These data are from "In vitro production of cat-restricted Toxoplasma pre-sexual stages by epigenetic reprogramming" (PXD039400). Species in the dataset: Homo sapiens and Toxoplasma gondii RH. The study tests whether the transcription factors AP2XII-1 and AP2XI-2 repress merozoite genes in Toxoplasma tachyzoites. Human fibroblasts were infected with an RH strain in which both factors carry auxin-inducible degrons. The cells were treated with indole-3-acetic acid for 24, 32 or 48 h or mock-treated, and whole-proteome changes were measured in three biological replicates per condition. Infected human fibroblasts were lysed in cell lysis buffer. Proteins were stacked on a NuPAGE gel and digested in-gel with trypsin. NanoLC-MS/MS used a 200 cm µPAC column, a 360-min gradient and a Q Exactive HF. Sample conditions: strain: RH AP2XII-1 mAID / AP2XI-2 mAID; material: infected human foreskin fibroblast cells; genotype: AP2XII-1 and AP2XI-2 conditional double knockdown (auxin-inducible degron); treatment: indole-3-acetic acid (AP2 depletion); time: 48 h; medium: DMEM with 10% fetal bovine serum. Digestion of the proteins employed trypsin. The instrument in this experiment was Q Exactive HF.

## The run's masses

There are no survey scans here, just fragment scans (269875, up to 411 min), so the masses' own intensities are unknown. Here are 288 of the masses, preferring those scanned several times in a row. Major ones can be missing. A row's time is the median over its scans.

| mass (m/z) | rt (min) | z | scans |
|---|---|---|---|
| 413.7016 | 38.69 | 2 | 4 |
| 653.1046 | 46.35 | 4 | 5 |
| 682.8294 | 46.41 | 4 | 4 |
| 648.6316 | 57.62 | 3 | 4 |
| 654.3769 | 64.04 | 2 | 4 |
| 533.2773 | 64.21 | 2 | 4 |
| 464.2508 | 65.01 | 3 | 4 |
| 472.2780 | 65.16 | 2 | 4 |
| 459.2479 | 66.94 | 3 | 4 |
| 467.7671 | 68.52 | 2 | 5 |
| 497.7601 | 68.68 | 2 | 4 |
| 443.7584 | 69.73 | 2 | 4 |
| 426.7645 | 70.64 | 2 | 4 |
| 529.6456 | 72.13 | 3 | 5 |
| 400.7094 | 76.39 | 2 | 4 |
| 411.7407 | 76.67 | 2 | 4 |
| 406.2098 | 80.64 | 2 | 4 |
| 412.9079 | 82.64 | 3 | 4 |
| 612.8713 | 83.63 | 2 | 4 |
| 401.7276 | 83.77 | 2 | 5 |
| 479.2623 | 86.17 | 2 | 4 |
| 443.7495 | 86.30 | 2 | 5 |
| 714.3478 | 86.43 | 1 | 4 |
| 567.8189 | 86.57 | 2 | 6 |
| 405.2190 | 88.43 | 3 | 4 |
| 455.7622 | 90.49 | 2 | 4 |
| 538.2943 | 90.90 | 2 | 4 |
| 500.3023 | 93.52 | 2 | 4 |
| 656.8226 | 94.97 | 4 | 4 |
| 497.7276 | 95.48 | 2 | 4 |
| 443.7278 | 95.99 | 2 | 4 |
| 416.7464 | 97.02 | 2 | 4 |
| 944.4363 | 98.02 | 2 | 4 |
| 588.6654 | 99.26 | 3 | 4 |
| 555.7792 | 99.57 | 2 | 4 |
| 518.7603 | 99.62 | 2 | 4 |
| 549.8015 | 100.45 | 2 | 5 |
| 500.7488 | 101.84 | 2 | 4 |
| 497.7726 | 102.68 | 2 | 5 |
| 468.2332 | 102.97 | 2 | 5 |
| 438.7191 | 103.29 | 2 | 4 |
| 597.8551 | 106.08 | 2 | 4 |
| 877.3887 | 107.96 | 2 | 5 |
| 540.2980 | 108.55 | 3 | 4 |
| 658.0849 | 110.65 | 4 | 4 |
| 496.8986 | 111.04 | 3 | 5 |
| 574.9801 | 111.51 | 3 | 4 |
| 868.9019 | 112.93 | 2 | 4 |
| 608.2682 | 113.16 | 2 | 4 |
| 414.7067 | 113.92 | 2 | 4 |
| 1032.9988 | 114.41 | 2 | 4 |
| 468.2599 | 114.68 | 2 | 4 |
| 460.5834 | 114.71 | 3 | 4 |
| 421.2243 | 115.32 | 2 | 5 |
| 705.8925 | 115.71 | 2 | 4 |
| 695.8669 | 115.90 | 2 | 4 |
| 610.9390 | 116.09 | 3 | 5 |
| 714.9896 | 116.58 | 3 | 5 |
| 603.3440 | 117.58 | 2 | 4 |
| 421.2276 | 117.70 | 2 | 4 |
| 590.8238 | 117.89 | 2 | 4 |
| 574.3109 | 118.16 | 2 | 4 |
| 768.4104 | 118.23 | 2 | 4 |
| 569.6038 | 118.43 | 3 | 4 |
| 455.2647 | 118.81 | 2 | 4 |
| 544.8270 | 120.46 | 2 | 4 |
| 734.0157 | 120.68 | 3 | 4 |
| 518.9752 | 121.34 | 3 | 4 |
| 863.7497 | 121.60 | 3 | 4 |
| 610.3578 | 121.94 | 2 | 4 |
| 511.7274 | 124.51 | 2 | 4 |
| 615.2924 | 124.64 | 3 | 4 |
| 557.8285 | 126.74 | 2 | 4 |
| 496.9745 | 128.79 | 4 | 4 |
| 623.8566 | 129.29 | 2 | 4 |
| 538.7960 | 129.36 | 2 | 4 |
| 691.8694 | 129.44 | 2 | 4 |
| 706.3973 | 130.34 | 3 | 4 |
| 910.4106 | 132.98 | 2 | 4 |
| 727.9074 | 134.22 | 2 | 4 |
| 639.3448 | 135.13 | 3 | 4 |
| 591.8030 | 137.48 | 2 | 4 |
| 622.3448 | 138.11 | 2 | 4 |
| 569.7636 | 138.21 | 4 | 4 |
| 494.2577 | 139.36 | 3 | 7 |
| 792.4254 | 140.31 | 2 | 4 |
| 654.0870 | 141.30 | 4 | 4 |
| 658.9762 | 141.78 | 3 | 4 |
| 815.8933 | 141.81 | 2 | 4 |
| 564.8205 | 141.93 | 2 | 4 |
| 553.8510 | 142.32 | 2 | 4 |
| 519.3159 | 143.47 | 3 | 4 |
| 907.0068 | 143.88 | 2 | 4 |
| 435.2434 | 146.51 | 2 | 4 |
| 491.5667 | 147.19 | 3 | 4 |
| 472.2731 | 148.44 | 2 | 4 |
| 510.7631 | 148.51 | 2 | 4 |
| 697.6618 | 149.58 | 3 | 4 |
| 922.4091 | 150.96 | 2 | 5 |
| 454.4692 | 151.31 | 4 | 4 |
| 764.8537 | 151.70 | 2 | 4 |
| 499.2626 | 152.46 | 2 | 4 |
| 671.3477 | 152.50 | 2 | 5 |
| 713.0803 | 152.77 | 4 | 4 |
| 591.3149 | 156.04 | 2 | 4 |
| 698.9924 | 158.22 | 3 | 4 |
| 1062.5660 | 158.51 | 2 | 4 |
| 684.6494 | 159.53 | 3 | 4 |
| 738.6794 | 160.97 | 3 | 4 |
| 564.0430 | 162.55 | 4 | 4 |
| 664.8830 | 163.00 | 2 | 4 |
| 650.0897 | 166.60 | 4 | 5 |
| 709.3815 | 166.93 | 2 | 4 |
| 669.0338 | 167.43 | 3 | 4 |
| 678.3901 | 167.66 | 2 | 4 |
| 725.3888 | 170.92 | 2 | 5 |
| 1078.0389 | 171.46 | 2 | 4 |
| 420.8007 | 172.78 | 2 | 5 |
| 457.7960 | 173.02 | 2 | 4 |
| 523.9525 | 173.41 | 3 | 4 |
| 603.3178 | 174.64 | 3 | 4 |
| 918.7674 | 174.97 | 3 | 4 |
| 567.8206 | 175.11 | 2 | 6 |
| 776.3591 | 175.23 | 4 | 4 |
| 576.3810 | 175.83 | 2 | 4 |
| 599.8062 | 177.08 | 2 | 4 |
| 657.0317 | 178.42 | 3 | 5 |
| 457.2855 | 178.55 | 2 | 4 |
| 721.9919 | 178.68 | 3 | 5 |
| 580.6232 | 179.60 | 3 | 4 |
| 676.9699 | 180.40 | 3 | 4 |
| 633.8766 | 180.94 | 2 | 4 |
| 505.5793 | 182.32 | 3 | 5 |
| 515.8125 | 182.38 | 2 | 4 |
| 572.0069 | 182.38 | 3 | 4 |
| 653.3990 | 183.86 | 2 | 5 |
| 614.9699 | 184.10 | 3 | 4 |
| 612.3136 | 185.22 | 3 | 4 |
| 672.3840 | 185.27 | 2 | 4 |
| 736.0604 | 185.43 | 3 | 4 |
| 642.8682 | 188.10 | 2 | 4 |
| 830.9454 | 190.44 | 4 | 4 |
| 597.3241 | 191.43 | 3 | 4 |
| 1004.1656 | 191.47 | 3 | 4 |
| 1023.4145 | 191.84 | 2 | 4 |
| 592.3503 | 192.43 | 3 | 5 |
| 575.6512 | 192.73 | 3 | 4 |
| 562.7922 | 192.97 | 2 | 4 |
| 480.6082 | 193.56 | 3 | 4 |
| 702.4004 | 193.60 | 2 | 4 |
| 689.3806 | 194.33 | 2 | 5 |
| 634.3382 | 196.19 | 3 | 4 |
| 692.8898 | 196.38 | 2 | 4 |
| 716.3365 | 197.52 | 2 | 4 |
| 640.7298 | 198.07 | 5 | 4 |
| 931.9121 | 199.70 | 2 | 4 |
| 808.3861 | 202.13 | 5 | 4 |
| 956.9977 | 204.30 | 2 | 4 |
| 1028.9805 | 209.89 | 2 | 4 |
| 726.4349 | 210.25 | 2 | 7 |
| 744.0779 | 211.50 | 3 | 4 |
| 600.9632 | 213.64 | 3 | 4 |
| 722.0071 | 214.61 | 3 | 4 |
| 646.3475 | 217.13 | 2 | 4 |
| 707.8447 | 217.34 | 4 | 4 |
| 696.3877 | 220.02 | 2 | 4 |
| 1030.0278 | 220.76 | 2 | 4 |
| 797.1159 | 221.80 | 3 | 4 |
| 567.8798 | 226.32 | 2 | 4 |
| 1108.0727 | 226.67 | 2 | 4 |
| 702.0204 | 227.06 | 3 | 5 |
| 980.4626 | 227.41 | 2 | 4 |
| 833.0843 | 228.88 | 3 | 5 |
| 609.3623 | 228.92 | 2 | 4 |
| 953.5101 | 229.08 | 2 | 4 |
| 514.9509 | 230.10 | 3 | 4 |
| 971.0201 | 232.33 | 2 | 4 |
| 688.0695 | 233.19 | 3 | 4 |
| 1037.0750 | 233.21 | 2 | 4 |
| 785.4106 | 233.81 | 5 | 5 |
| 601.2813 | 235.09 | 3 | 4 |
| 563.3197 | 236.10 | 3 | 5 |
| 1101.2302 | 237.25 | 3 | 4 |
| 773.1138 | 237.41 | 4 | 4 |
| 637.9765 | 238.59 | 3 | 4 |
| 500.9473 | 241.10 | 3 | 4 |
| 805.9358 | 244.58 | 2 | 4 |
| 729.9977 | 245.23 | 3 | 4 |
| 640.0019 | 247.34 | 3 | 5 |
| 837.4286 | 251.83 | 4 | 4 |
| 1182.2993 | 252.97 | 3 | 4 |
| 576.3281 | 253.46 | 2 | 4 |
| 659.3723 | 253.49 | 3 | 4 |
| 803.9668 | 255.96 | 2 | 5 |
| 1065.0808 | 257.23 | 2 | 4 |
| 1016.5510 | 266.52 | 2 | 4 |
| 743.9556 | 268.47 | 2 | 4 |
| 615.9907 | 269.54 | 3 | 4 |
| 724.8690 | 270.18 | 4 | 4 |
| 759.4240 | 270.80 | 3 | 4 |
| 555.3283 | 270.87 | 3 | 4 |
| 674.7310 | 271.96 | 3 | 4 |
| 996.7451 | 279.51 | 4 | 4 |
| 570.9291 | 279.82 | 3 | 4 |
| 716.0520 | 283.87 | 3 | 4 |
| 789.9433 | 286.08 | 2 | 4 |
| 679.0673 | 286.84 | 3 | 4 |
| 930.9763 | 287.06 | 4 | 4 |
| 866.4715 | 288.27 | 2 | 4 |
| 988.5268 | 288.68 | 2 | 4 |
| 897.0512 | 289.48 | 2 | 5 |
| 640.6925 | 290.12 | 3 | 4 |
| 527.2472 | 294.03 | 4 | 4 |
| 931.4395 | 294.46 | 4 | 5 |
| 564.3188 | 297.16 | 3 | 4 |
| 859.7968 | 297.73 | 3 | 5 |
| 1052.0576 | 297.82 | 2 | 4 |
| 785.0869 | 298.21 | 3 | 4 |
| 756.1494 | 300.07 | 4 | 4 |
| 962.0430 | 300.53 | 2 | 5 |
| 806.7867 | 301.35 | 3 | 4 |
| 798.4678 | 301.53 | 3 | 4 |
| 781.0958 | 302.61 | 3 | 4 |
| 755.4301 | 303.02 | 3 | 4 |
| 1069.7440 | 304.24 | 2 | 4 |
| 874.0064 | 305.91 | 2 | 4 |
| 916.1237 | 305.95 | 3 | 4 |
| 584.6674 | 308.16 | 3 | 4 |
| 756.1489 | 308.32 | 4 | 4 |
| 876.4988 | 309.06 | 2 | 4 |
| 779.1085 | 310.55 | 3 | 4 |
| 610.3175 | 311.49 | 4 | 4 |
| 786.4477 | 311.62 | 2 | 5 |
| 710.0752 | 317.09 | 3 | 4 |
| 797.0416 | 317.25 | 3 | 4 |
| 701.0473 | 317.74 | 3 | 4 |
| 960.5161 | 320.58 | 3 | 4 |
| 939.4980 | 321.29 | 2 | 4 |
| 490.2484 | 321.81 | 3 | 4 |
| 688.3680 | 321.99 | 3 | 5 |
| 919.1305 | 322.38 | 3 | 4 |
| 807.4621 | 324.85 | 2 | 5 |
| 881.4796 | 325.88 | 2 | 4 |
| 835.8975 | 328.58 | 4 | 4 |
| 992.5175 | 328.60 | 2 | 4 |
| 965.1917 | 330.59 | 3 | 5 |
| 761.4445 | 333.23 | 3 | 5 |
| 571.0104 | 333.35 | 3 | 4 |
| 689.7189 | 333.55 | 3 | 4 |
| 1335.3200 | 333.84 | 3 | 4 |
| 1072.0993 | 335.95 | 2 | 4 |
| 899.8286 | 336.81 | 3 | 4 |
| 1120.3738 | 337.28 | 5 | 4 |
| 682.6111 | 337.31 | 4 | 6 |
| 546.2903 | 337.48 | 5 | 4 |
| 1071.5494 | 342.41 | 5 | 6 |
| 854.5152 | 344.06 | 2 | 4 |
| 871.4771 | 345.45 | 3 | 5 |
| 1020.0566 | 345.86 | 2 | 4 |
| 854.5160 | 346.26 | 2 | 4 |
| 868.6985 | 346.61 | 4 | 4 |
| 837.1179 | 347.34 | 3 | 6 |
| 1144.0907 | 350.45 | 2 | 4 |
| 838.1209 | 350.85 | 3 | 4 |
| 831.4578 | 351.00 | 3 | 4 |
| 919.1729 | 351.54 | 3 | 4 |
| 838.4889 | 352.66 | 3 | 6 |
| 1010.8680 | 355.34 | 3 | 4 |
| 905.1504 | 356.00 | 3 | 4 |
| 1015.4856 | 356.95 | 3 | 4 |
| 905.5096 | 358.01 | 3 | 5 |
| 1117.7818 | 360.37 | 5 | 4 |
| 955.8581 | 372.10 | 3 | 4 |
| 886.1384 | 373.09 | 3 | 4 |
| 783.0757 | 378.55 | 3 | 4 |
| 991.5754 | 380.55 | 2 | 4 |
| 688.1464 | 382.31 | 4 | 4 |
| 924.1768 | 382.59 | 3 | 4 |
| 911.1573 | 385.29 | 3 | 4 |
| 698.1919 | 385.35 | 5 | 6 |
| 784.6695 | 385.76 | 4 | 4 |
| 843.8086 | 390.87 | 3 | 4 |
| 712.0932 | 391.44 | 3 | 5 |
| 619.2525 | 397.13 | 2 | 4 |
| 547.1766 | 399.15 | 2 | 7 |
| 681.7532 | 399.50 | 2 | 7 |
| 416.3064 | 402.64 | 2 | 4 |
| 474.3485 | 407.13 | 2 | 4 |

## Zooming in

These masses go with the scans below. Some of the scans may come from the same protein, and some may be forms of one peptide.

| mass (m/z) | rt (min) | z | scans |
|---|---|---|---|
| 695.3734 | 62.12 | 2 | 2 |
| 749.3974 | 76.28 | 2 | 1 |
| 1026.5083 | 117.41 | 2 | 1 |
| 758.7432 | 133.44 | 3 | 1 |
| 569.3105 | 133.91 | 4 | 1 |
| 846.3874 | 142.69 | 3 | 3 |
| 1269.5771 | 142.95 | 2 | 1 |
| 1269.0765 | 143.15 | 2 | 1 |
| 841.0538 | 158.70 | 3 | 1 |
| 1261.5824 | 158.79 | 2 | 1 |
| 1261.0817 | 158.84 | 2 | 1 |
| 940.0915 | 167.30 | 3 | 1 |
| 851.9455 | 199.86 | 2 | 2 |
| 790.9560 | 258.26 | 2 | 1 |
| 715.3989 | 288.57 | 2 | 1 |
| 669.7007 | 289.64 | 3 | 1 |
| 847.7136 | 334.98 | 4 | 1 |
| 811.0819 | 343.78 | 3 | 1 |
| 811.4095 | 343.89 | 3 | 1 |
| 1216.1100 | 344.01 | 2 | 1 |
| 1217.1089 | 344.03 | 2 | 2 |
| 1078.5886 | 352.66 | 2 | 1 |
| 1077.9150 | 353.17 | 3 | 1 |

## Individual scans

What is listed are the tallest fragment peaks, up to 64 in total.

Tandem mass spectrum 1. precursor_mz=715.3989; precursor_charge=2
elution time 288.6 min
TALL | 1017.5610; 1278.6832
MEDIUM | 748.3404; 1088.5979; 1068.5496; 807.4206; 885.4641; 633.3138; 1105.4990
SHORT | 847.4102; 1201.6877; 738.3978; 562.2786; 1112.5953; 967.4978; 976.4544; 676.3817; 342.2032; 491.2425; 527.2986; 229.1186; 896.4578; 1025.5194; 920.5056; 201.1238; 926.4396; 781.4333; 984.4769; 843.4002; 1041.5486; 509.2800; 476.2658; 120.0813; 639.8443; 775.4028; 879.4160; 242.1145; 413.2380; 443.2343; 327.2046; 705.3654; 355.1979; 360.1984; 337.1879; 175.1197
Match: DILAPLMTVGMLR
Confidence in the match: 99%
Protein: Sec1 family protein (TGRH88_024470, A0A7J6KAB0, Toxoplasma gondii)
Fragment matches: 175.1197 (y1) | 201.1238 (a2) | 229.1186 (b2) | 342.2032 (b3) | 413.2380 (b4) | 443.2343 (int(PLMT)) | 476.2658 (y4) | 509.2800 (y9++) | 676.3817 (y6) | 807.4206 (y7) | 920.5056 (y8) | 1017.5610 (y9) | 1088.5979 (y10) | 1201.6877 (y11)
Probable co-eluting peptide: HLYIPNFVGALPGSLPITADNEHLLR (4+, m/z 715.14): 527.2986 (b4) | 738.3978 (b6) | 781.4333 (y6) | 885.4641 (b7) | 896.4578 (y7) | 967.4978 (y8) | 1041.5486 (b9) | 1068.5496 (y9) | 1112.5953 (b10) | 1278.6832 (y11)

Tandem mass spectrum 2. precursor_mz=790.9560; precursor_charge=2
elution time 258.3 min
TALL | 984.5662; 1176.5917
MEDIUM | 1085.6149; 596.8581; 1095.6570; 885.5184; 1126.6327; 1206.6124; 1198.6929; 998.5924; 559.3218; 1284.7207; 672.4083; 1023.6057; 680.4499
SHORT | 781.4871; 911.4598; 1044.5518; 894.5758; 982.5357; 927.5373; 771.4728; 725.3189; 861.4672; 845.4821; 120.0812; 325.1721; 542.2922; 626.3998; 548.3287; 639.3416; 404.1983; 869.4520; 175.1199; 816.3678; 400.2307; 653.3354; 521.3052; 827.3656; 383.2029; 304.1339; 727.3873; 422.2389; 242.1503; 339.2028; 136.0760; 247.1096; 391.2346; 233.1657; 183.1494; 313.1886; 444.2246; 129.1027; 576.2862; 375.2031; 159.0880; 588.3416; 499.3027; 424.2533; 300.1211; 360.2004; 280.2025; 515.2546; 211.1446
Match: QAAALQAMLALVPQR
Confidence in the match: 25%
Protein: Sec1 family protein (TGRH88_024470, A0A7J6KAB0, Toxoplasma gondii), if the peptide is right
Fragment matches: 175.1199 (y1) | 383.2029 (y3-NH3) | 400.2307 (y3) | 499.3027 (y4) | 927.5373 (y8) | 998.5924 (y9) | 1126.6327 (y10)

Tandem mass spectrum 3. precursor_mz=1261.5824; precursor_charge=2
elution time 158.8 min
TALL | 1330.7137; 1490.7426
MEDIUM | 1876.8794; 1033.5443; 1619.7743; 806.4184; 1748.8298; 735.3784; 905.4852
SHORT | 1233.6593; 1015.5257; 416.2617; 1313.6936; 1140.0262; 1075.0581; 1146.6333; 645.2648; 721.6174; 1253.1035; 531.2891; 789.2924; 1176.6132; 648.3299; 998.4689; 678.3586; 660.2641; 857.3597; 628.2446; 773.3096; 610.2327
Match: GNAPSSMGAEEC[Carbamidomethyl]PSIQVAGFDLQR isolated at M+1
Confidence in the match: 99%
Protein: TB2/DP1, HVA22 family protein (BN1205_077410, B9PLF1, Toxoplasma gondii)
Fragment matches: 416.2617 (y3) | 531.2891 (y4) | 628.2446 (b7-NH3) | 645.2648 (b7) | 678.3586 (y5) | 735.3784 (y6) | 806.4184 (y7) | 905.4852 (y8) | 1015.5257 (y9-H2O) | 1033.5443 (y9) | 1140.0262 (y21++) | 1146.6333 (y10) | 1233.6593 (y11) | 1313.6936 (y12-NH3) | 1330.7137 (y12) | 1490.7426 (y13) | 1619.7743 (y14) | 1748.8298 (y15) | 1876.8794 (y17)

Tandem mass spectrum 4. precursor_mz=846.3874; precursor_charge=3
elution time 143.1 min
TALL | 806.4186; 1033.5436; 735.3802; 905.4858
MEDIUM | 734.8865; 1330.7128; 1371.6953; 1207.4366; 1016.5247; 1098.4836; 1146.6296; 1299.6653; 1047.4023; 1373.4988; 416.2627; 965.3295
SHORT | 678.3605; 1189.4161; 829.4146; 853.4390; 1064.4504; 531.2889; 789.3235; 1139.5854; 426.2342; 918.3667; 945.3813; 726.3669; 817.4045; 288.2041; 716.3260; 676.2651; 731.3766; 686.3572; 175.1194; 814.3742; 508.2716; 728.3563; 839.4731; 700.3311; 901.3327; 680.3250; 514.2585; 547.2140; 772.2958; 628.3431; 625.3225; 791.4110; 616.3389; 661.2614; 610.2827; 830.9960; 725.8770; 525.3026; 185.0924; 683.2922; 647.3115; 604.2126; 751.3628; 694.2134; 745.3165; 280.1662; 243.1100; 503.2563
Match: GNAPSSM[Oxidation]GAEEC[Carbamidomethyl]PSIQVAGFDLQR
Confidence in the match: 99%
Protein: TB2/DP1, HVA22 family protein (BN1205_077410, B9PLF1, Toxoplasma gondii)
Fragment matches: 175.1194 (y1) | 185.0924 (int(PS)) | 243.1100 (b3) | 416.2627 (y3) | 426.2342 (int(PSIQ)) | 508.2716 (y9-H2O++) | 514.2585 (y4-NH3) | 525.3026 (int(PSIQV)) | 531.2889 (y4) | 661.2614 (b7) | 678.3605 (y5) | 735.3802 (y6) | 772.2958 (b9-NH3) | 789.3235 (b9) | 806.4186 (y7) | 901.3327 (b10-NH3) | 905.4858 (y8) | 918.3667 (b10) | 1016.5247 (y9-NH3) | 1033.5436 (y9) | 1047.4023 (b11) | 1146.6296 (y10) | 1189.4161 (b12-H2O) | 1207.4366 (b12) | 1330.7128 (y12)

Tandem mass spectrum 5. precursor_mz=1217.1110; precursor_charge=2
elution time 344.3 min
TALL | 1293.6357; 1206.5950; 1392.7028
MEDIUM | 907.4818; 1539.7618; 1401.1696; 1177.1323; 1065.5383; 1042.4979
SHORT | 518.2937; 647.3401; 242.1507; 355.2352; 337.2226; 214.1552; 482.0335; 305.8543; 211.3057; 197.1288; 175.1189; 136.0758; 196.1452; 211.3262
Match: QILYGTTDFVSPSDFLEELTR isolated at M+2
Confidence in the match: 99%
Protein: Sec1 family protein (TGRH88_024470, A0A7J6KAB0, Toxoplasma gondii)
Fragment matches: 136.0758 (Imm-Y) | 175.1189 (y1) | 214.1552 (a2) | 242.1507 (b2) | 337.2226 (b3-H2O) | 355.2352 (b3) | 518.2937 (b4) | 647.3401 (y5) | 907.4818 (y7) | 1206.5950 (y10) | 1293.6357 (y11) | 1392.7028 (y12) | 1539.7618 (y13)

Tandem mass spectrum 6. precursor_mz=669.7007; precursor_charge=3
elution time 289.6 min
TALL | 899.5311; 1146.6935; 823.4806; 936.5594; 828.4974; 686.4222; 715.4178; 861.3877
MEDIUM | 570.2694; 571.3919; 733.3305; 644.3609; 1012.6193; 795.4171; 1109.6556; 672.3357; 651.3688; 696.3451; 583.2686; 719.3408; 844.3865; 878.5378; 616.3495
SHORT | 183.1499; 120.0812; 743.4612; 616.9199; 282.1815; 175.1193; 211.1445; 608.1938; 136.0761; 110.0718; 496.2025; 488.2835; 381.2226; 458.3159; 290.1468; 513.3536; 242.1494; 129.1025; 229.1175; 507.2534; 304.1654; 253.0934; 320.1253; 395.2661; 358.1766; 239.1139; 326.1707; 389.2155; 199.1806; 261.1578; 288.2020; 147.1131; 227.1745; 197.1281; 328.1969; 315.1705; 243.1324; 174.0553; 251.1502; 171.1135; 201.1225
Match: HTW[Dioxidation]LYQPLLHDLLGLR
Confidence in the match: 85%
Protein: Sec1 family protein (TGRH88_024470, A0A7J6KAB0, Toxoplasma gondii)
Fragment matches: 110.0718 (Imm-H) | 136.0761 (Imm-Y) | 171.1135 (int(LG)) | 175.1193 (y1) | 183.1499 (int(PL-CO)) | 199.1806 (int(LL-CO)) | 201.1225 (int(DL-CO)) | 211.1445 (int(PL)) | 227.1745 (int(LL)) | 229.1175 (int(DL)) | 239.1139 (b2) | 251.1502 (int(LH)) | 253.0934 (int(HD)) | 288.2020 (y2) | 320.1253 (int(TW[Dioxidation])) | 328.1969 (y3-NH3) | 458.3159 (y4) | 570.2694 (b4) | 571.3919 (y5) | 686.4222 (y6) | 733.3305 (b5) | 823.4806 (y7) | 861.3877 (b6) | 936.5594 (y8) | 1146.6935 (y10)

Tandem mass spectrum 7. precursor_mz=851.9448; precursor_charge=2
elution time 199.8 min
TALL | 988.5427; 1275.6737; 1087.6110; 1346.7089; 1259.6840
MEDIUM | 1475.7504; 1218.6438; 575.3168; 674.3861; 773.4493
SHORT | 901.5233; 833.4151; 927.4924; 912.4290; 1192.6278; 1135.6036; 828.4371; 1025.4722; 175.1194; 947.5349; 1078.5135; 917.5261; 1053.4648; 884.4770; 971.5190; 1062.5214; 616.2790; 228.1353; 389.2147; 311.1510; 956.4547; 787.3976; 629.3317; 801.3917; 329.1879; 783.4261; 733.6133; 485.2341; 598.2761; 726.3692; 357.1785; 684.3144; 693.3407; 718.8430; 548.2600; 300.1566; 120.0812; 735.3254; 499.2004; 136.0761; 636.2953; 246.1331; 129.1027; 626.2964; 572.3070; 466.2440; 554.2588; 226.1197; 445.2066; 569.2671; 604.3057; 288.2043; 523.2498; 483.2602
Match: GAVEAGMVSQVVSVVDR
Confidence in the match: 99%
Protein: Sec1 family protein (TGRH88_024470, A0A7J6KAB0, Toxoplasma gondii)
Fragment matches: 175.1194 (y1) | 228.1353 (b3) | 300.1566 (int(AVE)) | 357.1785 (b4) | 389.2147 (y3) | 485.2341 (b6) | 575.3168 (y5) | 598.2761 (b7-H2O) | 616.2790 (b7) | 629.3317 (y12-H2O++) | 674.3861 (y6) | 773.4493 (y7) | 884.4770 (y8-NH3) | 901.5233 (y8) | 912.4290 (b10-H2O) | 971.5190 (y9-NH3) | 988.5427 (y9) | 1087.6110 (y10) | 1218.6438 (y11) | 1275.6737 (y12) | 1346.7089 (y13) | 1475.7504 (y14)

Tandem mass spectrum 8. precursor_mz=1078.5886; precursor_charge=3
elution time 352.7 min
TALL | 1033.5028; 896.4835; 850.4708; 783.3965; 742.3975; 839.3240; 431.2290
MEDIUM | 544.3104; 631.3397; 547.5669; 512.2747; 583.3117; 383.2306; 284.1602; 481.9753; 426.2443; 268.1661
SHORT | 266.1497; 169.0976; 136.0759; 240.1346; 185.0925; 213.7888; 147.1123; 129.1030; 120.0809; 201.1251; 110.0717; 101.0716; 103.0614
Match: SPVVEAPAVYLVSPTEENVQLLLEELHQK isolated at M+2
Confidence in the match: 85%
Protein: Sec1 family protein (TGRH88_024470, A0A7J6KAB0, Toxoplasma gondii)
Fragment matches: 101.0716 (Imm-Q) | 110.0717 (Imm-H) | 129.1030 (y1-H2O) | 136.0759 (Imm-Y) | 147.1123 (y1) | 169.0976 (int(AP)) | 185.0925 (b2) | 240.1346 (int(APA)) | 266.1497 (b3-H2O) | 268.1661 (int(PAV)) | 284.1602 (b3) | 383.2306 (b4) | 431.2290 (int(PAVY)) | 512.2747 (b5) | 544.3104 (int(PAVYL)) | 583.3117 (b6) | 783.3965 (y6) | 850.4708 (b9) | 896.4835 (y7)

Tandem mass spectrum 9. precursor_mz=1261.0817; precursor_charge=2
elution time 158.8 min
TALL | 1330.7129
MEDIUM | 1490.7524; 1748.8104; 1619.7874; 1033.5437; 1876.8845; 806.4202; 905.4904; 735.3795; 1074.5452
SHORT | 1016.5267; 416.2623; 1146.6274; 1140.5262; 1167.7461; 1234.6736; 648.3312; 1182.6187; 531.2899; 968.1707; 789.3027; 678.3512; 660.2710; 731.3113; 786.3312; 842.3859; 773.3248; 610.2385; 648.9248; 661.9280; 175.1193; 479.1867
Compared with scan 4, the neutral mass is about 15.99 Da lighter. Recurring here: scan 4's y4, y5, y6, y7, y8, y9, y10 and y12. Moved by the same mass: scan 4's b9 to 773.3248.
Match: GNAPSSMGAEEC[Carbamidomethyl]PSIQVAGFDLQR
Confidence in the match: 99%
Protein: TB2/DP1, HVA22 family protein (BN1205_077410, B9PLF1, Toxoplasma gondii)
Fragment matches: 175.1193 (y1) | 416.2623 (y3) | 531.2899 (y4) | 678.3512 (y5) | 735.3795 (y6) | 773.3248 (b9) | 806.4202 (y7) | 905.4904 (y8) | 1016.5267 (y9-NH3) | 1033.5437 (y9) | 1146.6274 (y10) | 1330.7129 (y12) | 1490.7524 (y13) | 1619.7874 (y14) | 1876.8845 (y17)

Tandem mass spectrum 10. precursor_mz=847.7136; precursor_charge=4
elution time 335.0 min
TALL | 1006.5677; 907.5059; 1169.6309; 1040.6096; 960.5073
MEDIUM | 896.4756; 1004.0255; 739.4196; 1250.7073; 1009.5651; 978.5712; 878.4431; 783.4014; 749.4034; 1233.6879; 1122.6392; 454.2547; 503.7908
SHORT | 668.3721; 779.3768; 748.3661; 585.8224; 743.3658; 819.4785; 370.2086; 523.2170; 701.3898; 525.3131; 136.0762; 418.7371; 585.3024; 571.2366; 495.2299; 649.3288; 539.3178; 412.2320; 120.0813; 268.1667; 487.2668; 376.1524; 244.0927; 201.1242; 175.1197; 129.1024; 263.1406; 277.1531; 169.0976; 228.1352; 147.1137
Match: RSPVVEAPAVYLVSPTEENVQLLLEELHQK
Confidence in the match: 99%
Protein: Sec1 family protein (TGRH88_024470, A0A7J6KAB0, Toxoplasma gondii)
Fragment matches: 129.1024 (y1-H2O) | 136.0762 (Imm-Y) | 147.1137 (y1) | 169.0976 (int(AP)) | 228.1352 (int(VQ)) | 244.0927 (int(EN)) | 263.1406 (int(VY)) | 268.1667 (int(PAV)) | 277.1531 (int(YL)) | 370.2086 (b7++) | 412.2320 (y3) | 418.7371 (b8++) | 454.2547 (b9++) | 503.7908 (b10++) | 525.3131 (y4) | 571.2366 (int(PTEEN)) | 668.3721 (b6) | 739.4196 (b7) | 783.4014 (y6) | 896.4756 (y7) | 907.5059 (b9) | 960.5073 (y16++) | 978.5712 (a10) | 1004.0255 (y17++) | 1006.5677 (b10) | 1009.5651 (y8) | 1122.6392 (y9) | 1169.6309 (b11) | 1233.6879 (y10-NH3) | 1250.7073 (y10)

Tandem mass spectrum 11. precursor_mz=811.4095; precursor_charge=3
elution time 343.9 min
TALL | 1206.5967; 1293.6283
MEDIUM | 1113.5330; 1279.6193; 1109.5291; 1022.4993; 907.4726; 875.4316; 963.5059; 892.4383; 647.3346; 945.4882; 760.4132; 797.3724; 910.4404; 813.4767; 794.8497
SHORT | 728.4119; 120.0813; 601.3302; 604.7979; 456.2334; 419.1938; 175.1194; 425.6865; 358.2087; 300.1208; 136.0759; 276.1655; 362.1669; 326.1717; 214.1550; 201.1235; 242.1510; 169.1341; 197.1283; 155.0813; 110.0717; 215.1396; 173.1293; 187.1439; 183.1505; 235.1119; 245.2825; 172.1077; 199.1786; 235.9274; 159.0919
Match: QILYGTTDFVSPSDFLEELTR isolated at M+1
Confidence in the match: 99%
Protein: Sec1 family protein (TGRH88_024470, A0A7J6KAB0, Toxoplasma gondii)
Fragment matches: 120.0813 (Imm-F) | 136.0759 (Imm-Y) | 175.1194 (y1) | 187.1439 (int(LT-CO)) | 197.1283 (int(LT-H2O)) | 214.1550 (a2) | 215.1396 (int(LT)) | 242.1510 (b2) | 276.1655 (y2) | 300.1208 (int(PSD)) | 362.1669 (int(DFV)) | 647.3346 (y5) | 760.4132 (y6) | 875.4316 (b8-NH3) | 892.4383 (b8) | 907.4726 (y7) | 1022.4993 (y8) | 1109.5291 (y9) | 1206.5967 (y10) | 1293.6283 (y11)

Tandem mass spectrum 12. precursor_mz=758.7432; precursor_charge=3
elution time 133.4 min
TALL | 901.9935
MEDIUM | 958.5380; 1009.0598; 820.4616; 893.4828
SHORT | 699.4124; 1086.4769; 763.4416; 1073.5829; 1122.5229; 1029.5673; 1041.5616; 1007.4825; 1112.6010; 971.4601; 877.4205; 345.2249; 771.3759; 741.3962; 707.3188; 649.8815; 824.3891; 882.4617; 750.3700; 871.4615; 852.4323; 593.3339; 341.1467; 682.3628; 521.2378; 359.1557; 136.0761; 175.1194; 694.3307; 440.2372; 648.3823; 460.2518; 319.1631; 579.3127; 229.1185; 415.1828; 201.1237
Match: GAETIYNQVIRPHLLEHQR
Confidence in the match: 99%
Protein: TB2/DP1, HVA22 family protein (BN1205_077410, B9PLF1, Toxoplasma gondii)
Fragment matches: 136.0761 (Imm-Y) | 175.1194 (y1) | 341.1467 (b4-H2O) | 359.1557 (b4) | 440.2372 (y3) | 593.3339 (y9++) | 649.8815 (y10++) | 682.3628 (y5) | 699.4124 (y11++) | 763.4416 (y12++) | 820.4616 (y13++) | 893.4828 (y14-NH3++) | 901.9935 (y14++) | 958.5380 (y15++) | 1009.0598 (y16++) | 1029.5673 (y8) | 1073.5829 (y17++)

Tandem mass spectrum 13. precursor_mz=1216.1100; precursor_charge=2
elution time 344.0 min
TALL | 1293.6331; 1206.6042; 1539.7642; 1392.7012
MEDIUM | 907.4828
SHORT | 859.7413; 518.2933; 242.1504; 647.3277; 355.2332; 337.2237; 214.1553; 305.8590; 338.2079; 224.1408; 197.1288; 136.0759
Match: QILYGTTDFVSPSDFLEELTR
Confidence in the match: 90%
Protein: Sec1 family protein (TGRH88_024470, A0A7J6KAB0, Toxoplasma gondii)
Fragment matches: 136.0759 (Imm-Y) | 214.1553 (a2) | 224.1408 (b2-H2O) | 242.1504 (b2) | 337.2237 (b3-H2O) | 338.2079 (b3-NH3) | 355.2332 (b3) | 518.2933 (b4) | 647.3277 (y5) | 907.4828 (y7) | 1206.6042 (y10) | 1293.6331 (y11) | 1392.7012 (y12) | 1539.7642 (y13)

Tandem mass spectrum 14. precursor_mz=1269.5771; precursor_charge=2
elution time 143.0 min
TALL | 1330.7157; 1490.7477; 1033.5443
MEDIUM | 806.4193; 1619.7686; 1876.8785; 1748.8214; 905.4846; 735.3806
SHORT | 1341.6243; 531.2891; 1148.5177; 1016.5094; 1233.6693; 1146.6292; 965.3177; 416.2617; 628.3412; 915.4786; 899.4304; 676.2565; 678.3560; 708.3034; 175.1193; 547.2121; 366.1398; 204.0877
Match: GNAPSSM[Oxidation]GAEEC[Carbamidomethyl]PSIQVAGFDLQR isolated at M+1
Confidence in the match: 90%
Competing matches: GN[Deamidated]APSSM[Oxidation]GAEEC[Carbamidomethyl]PSIQVAGFDLQR [5%]
The 1 Da shift has two readings: isotope or deamidation.
Protein: TB2/DP1, HVA22 family protein (BN1205_077410, B9PLF1, Toxoplasma gondii)
Fragment matches, assuming the first: 175.1193 (y1) | 416.2617 (y3) | 531.2891 (y4) | 678.3560 (y5) | 735.3806 (y6) | 806.4193 (y7) | 905.4846 (y8) | 1016.5094 (y9-NH3) | 1033.5443 (y9) | 1146.6292 (y10) | 1233.6693 (y11) | 1330.7157 (y12) | 1490.7477 (y13) | 1748.8214 (y15) | 1876.8785 (y17)

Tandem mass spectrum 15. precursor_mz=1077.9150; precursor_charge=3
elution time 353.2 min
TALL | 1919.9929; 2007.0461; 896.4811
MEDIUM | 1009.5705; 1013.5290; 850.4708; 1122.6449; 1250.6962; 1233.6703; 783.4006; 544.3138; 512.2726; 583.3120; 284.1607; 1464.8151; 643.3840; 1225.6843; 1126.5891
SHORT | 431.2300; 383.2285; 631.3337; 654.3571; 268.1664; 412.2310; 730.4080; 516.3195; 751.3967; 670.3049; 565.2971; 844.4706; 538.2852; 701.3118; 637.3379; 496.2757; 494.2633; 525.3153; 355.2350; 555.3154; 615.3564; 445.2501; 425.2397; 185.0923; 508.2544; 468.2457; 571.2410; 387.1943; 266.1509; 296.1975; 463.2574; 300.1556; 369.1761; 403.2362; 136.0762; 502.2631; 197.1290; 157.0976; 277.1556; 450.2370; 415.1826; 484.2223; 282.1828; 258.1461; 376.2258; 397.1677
Relative to scan 10, the neutral mass is about 156.10 Da lighter. The peaks in common include scan 10's y3, y4, y6, y7, y8, y9 and y10. Shifted by that mass: that scan's b6 to 512.2726 (b5 here), b7 to 583.3120 (b6 here), b9 to 751.3967 (b8 here), b10 to 850.4708 (b9 here), b11 to 1013.5290 (b10 here).
Match: SPVVEAPAVYLVSPTEENVQLLLEELHQK
Confidence in the match: 99%
Protein: Sec1 family protein (TGRH88_024470, A0A7J6KAB0, Toxoplasma gondii)
Fragment matches: 136.0762 (Imm-Y) | 157.0976 (a2) | 185.0923 (b2) | 197.1290 (int(PV)) | 258.1461 (y2-NH3) | 266.1509 (b3-H2O) | 268.1664 (int(PAV)) | 277.1556 (int(YL)) | 284.1607 (b3) | 296.1975 (int(PVV)) | 300.1556 (int(VEA)) | 355.2350 (a4) | 369.1761 (int(EAPA)) | 376.2258 (int(VYL)) | 383.2285 (b4) | 412.2310 (y3) | 415.1826 (int(SPTE)) | 425.2397 (int(PVVE)) | 431.2300 (int(PAVY)) | 463.2574 (int(YLVS)) | 494.2633 (b5-H2O) | 496.2757 (y8-H2O++) | 508.2544 (int(ELHQ)) | 512.2726 (b5) | 525.3153 (y4) | 544.3138 (int(PAVYL)) | 555.3154 (a6) | 565.2971 (b6-H2O) | 571.2410 (int(PTEEN)) | 583.3120 (b6) | 637.3379 (y5-NH3) | 643.3840 (int(PAVYLV)) | 654.3571 (y5) | 670.3049 (int(PTEENV)) | 751.3967 (b8) | 783.4006 (y6) | 850.4708 (b9) | 896.4811 (y7) | 1009.5705 (y8) | 1013.5290 (b10) | 1122.6449 (y9) | 1225.6843 (b12) | 1233.6703 (y10-NH3) | 1250.6962 (y10) | 1919.9929 (y16) | 2007.0461 (y17)

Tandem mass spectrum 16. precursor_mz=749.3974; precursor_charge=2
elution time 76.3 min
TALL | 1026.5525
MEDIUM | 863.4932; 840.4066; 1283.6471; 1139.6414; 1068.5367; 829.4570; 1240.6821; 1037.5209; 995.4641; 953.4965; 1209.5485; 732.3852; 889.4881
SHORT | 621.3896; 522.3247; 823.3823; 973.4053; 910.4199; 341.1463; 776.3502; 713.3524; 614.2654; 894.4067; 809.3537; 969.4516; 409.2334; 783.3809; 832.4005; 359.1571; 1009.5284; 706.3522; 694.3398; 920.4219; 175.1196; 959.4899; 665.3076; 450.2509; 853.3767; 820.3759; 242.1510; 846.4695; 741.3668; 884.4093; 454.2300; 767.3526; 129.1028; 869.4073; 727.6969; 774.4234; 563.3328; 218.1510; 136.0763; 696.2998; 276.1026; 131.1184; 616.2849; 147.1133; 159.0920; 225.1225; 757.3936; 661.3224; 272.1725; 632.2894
Match: GAETIYNQVIRPH
Confidence in the match: 99%
Protein: TB2/DP1, HVA22 family protein (BN1205_077410, B9PLF1, Toxoplasma gondii)
Fragment matches: 136.0763 (Imm-Y) | 341.1463 (b4-H2O) | 359.1571 (b4) | 409.2334 (y3) | 454.2300 (b5-H2O) | 522.3247 (y4) | 621.3896 (y5) | 846.4695 (y7-NH3) | 863.4932 (y7) | 1009.5284 (y8-NH3) | 1026.5525 (y8) | 1139.6414 (y9) | 1240.6821 (y10)

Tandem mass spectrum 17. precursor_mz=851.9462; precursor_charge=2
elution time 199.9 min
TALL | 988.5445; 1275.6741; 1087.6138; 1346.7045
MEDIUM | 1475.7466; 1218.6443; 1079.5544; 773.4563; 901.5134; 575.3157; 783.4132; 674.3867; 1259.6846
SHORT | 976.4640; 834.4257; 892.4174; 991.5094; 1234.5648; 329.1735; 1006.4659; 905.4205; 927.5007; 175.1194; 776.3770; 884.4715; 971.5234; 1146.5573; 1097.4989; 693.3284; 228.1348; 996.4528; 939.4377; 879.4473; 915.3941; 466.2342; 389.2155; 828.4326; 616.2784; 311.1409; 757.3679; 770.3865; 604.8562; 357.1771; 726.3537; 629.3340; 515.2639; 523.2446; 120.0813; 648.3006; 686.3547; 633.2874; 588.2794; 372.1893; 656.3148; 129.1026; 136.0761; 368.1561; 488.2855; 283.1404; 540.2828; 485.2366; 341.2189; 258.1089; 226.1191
Same precursor as scan 7 and at about the same time. The peaks in common include scan 7's y7, y8, y9, y10, y11, y12, y13 and y14.
Match: GAVEAGMVSQVVSVVDR
Confidence in the match: 99%
Protein: Sec1 family protein (TGRH88_024470, A0A7J6KAB0, Toxoplasma gondii)
Fragment matches: 175.1194 (y1) | 228.1348 (b3) | 258.1089 (int(EAG)) | 357.1771 (b4) | 372.1893 (y3-NH3) | 389.2155 (y3) | 485.2366 (b6) | 488.2855 (y4) | 575.3157 (y5) | 588.2794 (a7) | 616.2784 (b7) | 629.3340 (y12-H2O++) | 674.3867 (y6) | 773.4563 (y7) | 901.5134 (y8) | 971.5234 (y9-NH3) | 988.5445 (y9) | 1087.6138 (y10) | 1218.6443 (y11) | 1275.6741 (y12) | 1346.7045 (y13) | 1475.7466 (y14)

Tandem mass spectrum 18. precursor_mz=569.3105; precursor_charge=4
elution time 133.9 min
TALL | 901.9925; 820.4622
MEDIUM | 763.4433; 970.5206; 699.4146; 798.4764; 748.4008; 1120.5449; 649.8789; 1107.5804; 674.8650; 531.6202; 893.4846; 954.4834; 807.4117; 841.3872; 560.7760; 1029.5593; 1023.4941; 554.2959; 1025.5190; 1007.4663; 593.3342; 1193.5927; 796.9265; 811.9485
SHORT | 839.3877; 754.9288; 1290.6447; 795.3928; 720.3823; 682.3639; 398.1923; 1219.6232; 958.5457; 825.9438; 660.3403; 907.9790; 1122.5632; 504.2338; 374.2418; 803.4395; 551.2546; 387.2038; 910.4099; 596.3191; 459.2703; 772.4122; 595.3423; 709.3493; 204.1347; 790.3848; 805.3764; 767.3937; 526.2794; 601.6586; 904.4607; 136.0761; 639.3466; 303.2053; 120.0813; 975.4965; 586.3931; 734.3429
Same neutral mass as scan 12, at another charge and at about the same time. The peaks in common include that scan's y8, y9++, y10++, y11++, y12++, y13++, y14++ and y15++.
Match: GAETIYNQVIRPHLLEHQR
Confidence in the match: 99%
Protein: TB2/DP1, HVA22 family protein (BN1205_077410, B9PLF1, Toxoplasma gondii)
Fragment matches: 136.0761 (Imm-Y) | 531.6202 (b14+++) | 593.3342 (y9++) | 601.6586 (y14+++) | 639.3466 (y15+++) | 649.8789 (y10++) | 682.3639 (y5) | 699.4146 (y11++) | 754.9288 (y12-NH3++) | 763.4433 (y12++) | 796.9265 (b14++) | 811.9485 (y13-NH3++) | 820.4622 (y13++) | 893.4846 (y14-NH3++) | 901.9925 (y14++) | 958.5457 (y15++) | 1029.5593 (y8)
Probable co-eluting peptide: LPFAAVHGDPDLVAVGK (3+, m/z 569.32): 204.1347 (y2) | 303.2053 (y3) | 374.2418 (y4) | 586.3931 (y6) | 798.4764 (y8) | 970.5206 (y10) | 1107.5804 (y11) | 1120.5449 (b11)

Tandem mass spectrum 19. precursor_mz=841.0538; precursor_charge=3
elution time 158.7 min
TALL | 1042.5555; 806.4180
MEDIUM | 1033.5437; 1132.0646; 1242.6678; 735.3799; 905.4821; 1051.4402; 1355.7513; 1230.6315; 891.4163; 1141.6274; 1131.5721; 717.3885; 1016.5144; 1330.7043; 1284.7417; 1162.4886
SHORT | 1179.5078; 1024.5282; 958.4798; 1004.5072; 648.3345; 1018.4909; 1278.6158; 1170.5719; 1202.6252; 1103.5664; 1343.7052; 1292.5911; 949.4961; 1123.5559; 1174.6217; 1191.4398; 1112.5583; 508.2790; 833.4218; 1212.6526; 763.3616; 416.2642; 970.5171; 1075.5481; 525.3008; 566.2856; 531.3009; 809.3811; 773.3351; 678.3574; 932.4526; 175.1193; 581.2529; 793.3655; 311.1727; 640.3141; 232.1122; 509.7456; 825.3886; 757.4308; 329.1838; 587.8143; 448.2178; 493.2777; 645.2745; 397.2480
Same neutral mass as scan 9, at another charge and at about the same time. Shared peaks include that scan's y1, y3, y5, y6, y7, y8, y9 and y12.
Match: GNAPSSMGAEEC[Carbamidomethyl]PSIQVAGFDLQR
Confidence in the match: 90%
Protein: TB2/DP1, HVA22 family protein (BN1205_077410, B9PLF1, Toxoplasma gondii)
Fragment matches: 175.1193 (y1) | 311.1727 (int(SIQ-H2O)) | 329.1838 (int(SIQ)) | 416.2642 (y3) | 508.2790 (y9-H2O++) | 525.3008 (int(PSIQV)) | 645.2745 (b7) | 678.3574 (y5) | 735.3799 (y6) | 773.3351 (b9) | 806.4180 (y7) | 905.4821 (y8) | 1016.5144 (y9-NH3) | 1033.5437 (y9) | 1191.4398 (b12) | 1330.7043 (y12)

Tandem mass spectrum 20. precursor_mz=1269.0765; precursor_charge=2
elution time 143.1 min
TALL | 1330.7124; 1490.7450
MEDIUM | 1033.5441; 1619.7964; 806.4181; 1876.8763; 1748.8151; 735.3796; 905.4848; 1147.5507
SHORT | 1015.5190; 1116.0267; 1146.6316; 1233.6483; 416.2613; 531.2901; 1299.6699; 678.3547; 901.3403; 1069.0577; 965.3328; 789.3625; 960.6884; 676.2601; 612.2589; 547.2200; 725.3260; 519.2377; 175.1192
The same neutral mass as scan 4, in a different charge state and at about the same time. The peaks in common include that scan's y4, y5, y6, y7, y8, y9, y10 and y12.
Match: GNAPSSM[Oxidation]GAEEC[Carbamidomethyl]PSIQVAGFDLQR
Confidence in the match: 99%
Protein: TB2/DP1, HVA22 family protein (BN1205_077410, B9PLF1, Toxoplasma gondii)
Fragment matches: 175.1192 (y1) | 416.2613 (y3) | 531.2901 (y4) | 547.2200 (int(PSSM[Oxidation]GA)) | 678.3547 (y5) | 725.3260 (b9-CH4SO) | 735.3796 (y6) | 806.4181 (y7) | 901.3403 (b10-NH3) | 905.4848 (y8) | 1033.5441 (y9) | 1146.6316 (y10) | 1233.6483 (y11) | 1330.7124 (y12) | 1490.7450 (y13) | 1619.7964 (y14) | 1748.8151 (y15) | 1876.8763 (y17)

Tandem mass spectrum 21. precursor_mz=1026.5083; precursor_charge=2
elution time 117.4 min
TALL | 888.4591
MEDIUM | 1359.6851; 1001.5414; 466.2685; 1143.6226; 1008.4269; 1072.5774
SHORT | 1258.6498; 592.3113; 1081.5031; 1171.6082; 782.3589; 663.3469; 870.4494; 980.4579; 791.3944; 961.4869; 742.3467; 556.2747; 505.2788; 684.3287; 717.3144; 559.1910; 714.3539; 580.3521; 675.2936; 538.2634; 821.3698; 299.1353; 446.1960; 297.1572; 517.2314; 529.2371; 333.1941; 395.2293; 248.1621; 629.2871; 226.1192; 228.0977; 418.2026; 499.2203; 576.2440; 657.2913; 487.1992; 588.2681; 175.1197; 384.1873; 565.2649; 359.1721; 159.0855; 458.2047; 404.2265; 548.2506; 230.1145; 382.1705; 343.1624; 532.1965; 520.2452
Match: ASSAFTQTDAALPQASTAWK
Confidence in the match: 99%
Protein: Sec1 family protein (TGRH88_024470, A0A7J6KAB0, Toxoplasma gondii)
Fragment matches: 226.1192 (int(PQ)) | 228.0977 (b3-H2O) | 230.1145 (int(TQ)) | 297.1572 (int(PQA)) | 299.1353 (b4-H2O) | 333.1941 (y2) | 359.1721 (int(TAW)) | 384.1873 (int(PQAS)) | 404.2265 (y3) | 446.1960 (b5-H2O) | 505.2788 (y4) | 556.2747 (int(PQASTA)) | 565.2649 (b6) | 592.3113 (y5) | 663.3469 (y6) | 791.3944 (y7) | 870.4494 (y8-H2O) | 888.4591 (y8) | 1001.5414 (y9) | 1072.5774 (y10) | 1143.6226 (y11) | 1258.6498 (y12) | 1359.6851 (y13)

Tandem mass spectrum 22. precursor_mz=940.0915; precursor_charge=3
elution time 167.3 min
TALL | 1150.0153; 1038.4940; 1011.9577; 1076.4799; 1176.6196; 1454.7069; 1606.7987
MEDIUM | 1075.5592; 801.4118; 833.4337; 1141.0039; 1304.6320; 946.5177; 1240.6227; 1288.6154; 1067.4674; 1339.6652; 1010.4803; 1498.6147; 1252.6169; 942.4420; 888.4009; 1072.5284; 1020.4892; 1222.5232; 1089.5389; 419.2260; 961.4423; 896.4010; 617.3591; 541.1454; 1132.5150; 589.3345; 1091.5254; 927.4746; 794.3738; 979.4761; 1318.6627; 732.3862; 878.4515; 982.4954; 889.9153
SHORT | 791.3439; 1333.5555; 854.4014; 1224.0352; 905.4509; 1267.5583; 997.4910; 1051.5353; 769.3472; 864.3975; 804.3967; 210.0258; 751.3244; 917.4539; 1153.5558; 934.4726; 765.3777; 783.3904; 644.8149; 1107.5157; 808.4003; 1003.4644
Match: GLDSFFETEQNFDTDRDPDAVSNAK
Confidence in the match: 90%
Protein: Sec1 family protein (TGRH88_024470, A0A7J6KAB0, Toxoplasma gondii)
Fragment matches: 419.2260 (y4) | 589.3345 (y6) | 644.8149 (y12++) | 801.4118 (y8) | 888.4009 (y16-NH3++) | 961.4423 (y17++) | 1011.9577 (y18++) | 1067.4674 (y19-H2O++) | 1072.5284 (y10) | 1076.4799 (y19++) | 1141.0039 (y20-H2O++) | 1150.0153 (y20++) | 1288.6154 (y12)

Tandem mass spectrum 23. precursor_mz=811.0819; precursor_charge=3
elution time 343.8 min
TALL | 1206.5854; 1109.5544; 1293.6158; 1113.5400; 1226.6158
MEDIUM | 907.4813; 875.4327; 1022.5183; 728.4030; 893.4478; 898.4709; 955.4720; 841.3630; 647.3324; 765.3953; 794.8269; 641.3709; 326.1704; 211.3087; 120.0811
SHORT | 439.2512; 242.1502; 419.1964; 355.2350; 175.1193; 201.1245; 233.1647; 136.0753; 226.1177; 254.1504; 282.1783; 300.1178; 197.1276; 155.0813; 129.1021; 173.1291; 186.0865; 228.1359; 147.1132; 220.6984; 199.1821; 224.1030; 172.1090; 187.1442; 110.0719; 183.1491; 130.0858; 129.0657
The same neutral mass as scan 13, at another charge and at about the same time. Recurring here: that scan's b2, b3, y5, y7, y10 and y11.
Match: QILYGTTDFVSPSDFLEELTR
Confidence in the match: 90%
Protein: Sec1 family protein (TGRH88_024470, A0A7J6KAB0, Toxoplasma gondii)
Fragment matches: 120.0811 (Imm-F) | 136.0753 (Imm-Y) | 175.1193 (y1) | 242.1502 (b2) | 300.1178 (int(PSD)) | 355.2350 (b3) | 647.3324 (y5) | 907.4813 (y7) | 1022.5183 (y8) | 1109.5544 (y9) | 1206.5854 (y10) | 1293.6158 (y11)

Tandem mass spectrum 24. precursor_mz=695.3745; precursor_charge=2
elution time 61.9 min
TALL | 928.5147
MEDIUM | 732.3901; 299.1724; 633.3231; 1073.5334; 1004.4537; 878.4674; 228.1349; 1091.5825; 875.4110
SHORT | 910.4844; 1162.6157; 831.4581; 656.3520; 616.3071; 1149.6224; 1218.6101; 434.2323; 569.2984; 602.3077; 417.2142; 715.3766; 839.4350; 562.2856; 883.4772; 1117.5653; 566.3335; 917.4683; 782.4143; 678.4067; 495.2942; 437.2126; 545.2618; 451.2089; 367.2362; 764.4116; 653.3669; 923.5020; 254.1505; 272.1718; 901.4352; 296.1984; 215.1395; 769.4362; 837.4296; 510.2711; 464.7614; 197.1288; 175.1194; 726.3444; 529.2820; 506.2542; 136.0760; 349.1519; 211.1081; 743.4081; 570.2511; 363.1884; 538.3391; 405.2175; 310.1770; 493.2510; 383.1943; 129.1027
Match: LNAYPVVAQASEK
Confidence in the match: 99%
Protein: TB2/DP1, HVA22 family protein (BN1205_077410, B9PLF1, Toxoplasma gondii)
Fragment matches: 129.1027 (y1-H2O) | 136.0760 (Imm-Y) | 197.1288 (int(PV)) | 211.1081 (b2-NH3) | 228.1349 (b2) | 296.1984 (int(PVV)) | 299.1724 (b3) | 349.1519 (int(NAY)) | 363.1884 (y3) | 367.2362 (int(PVVA)) | 464.7614 (y9++) | 495.2942 (int(PVVAQ)) | 545.2618 (y5-NH3) | 562.2856 (y5) | 566.3335 (int(PVVAQA)) | 633.3231 (y6) | 732.3901 (y7) | 831.4581 (y8) | 928.5147 (y9) | 1091.5825 (y10) | 1162.6157 (y11)
Probable co-eluting peptide: RHEM[Oxidation]PPHIYAITDTAYR (3+, m/z 696.34): 175.1194 (y1) | 510.2711 (y4) | 570.2511 (b4) | 726.3444 (y6) | 839.4350 (y7) | 1073.5334 (y9)

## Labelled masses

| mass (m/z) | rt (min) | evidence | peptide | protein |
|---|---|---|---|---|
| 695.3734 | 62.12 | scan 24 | LNAYPVVAQASEK | TB2/DP1, HVA22 family protein (B9PLF1) |
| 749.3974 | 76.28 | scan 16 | GAETIYNQVIRPH | TB2/DP1, HVA22 family protein (B9PLF1) |
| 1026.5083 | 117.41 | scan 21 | ASSAFTQTDAALPQASTAWK | Sec1 family protein (A0A7J6KAB0) |
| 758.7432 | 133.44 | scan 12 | GAETIYNQVIRPHLLEHQR | TB2/DP1, HVA22 family protein (B9PLF1) |
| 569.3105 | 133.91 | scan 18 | GAETIYNQVIRPHLLEHQR | TB2/DP1, HVA22 family protein (B9PLF1) |
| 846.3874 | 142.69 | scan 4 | GNAPSSM[Oxidation]GAEEC[Carbamidomethyl]PSIQVAGFDLQR | TB2/DP1, HVA22 family protein (B9PLF1) |
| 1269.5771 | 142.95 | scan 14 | GNAPSSM[Oxidation]GAEEC[Carbamidomethyl]PSIQVAGFDLQR isolated at M+1 | TB2/DP1, HVA22 family protein (B9PLF1) |
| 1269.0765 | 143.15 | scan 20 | GNAPSSM[Oxidation]GAEEC[Carbamidomethyl]PSIQVAGFDLQR | TB2/DP1, HVA22 family protein (B9PLF1) |
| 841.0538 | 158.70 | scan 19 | GNAPSSMGAEEC[Carbamidomethyl]PSIQVAGFDLQR | TB2/DP1, HVA22 family protein (B9PLF1) |
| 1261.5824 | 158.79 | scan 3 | GNAPSSMGAEEC[Carbamidomethyl]PSIQVAGFDLQR isolated at M+1 | TB2/DP1, HVA22 family protein (B9PLF1) |
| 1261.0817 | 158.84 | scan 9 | GNAPSSMGAEEC[Carbamidomethyl]PSIQVAGFDLQR | TB2/DP1, HVA22 family protein (B9PLF1) |
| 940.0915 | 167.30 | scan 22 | GLDSFFETEQNFDTDRDPDAVSNAK | Sec1 family protein (A0A7J6KAB0) |
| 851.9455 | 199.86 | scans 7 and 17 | GAVEAGMVSQVVSVVDR | Sec1 family protein (A0A7J6KAB0) |
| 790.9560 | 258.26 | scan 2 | QAAALQAMLALVPQR (only a guess) | Sec1 family protein (A0A7J6KAB0), if the peptide is right |
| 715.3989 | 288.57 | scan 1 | DILAPLMTVGMLR | Sec1 family protein (A0A7J6KAB0) |
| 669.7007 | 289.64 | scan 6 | HTW[Dioxidation]LYQPLLHDLLGLR | Sec1 family protein (A0A7J6KAB0) |
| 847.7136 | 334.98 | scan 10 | RSPVVEAPAVYLVSPTEENVQLLLEELHQK | Sec1 family protein (A0A7J6KAB0) |
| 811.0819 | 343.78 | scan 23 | QILYGTTDFVSPSDFLEELTR | Sec1 family protein (A0A7J6KAB0) |
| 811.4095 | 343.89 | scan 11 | QILYGTTDFVSPSDFLEELTR isolated at M+1 | Sec1 family protein (A0A7J6KAB0) |
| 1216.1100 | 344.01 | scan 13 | QILYGTTDFVSPSDFLEELTR | Sec1 family protein (A0A7J6KAB0) |
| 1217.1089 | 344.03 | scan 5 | QILYGTTDFVSPSDFLEELTR isolated at M+2 | Sec1 family protein (A0A7J6KAB0) |
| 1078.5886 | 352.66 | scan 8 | SPVVEAPAVYLVSPTEENVQLLLEELHQK isolated at M+2 | Sec1 family protein (A0A7J6KAB0) |
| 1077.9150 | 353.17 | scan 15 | SPVVEAPAVYLVSPTEENVQLLLEELHQK | Sec1 family protein (A0A7J6KAB0) |

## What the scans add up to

- Scans 1, 5, 6, 7, 8, 10, 11, 13, 15, 17, 21, 22 and 23: 8 peptides of Sec1 family protein (TGRH88_024470, A0A7J6KAB0, Toxoplasma gondii). These scans cover residues 251-270, 280-292, 306-335, 359-375, 491-506, 628-652 and 852-872 of its 890 residues. Scan 2 may belong here too.
- Scans 3, 4, 9, 12, 14, 16, 18, 19, 20 and 24: 4 peptides of TB2/DP1, HVA22 family protein (BN1205_077410, B9PLF1, Toxoplasma gondii). These scans cover residues 6-29, 38-50 and 152-170 of its 217 residues.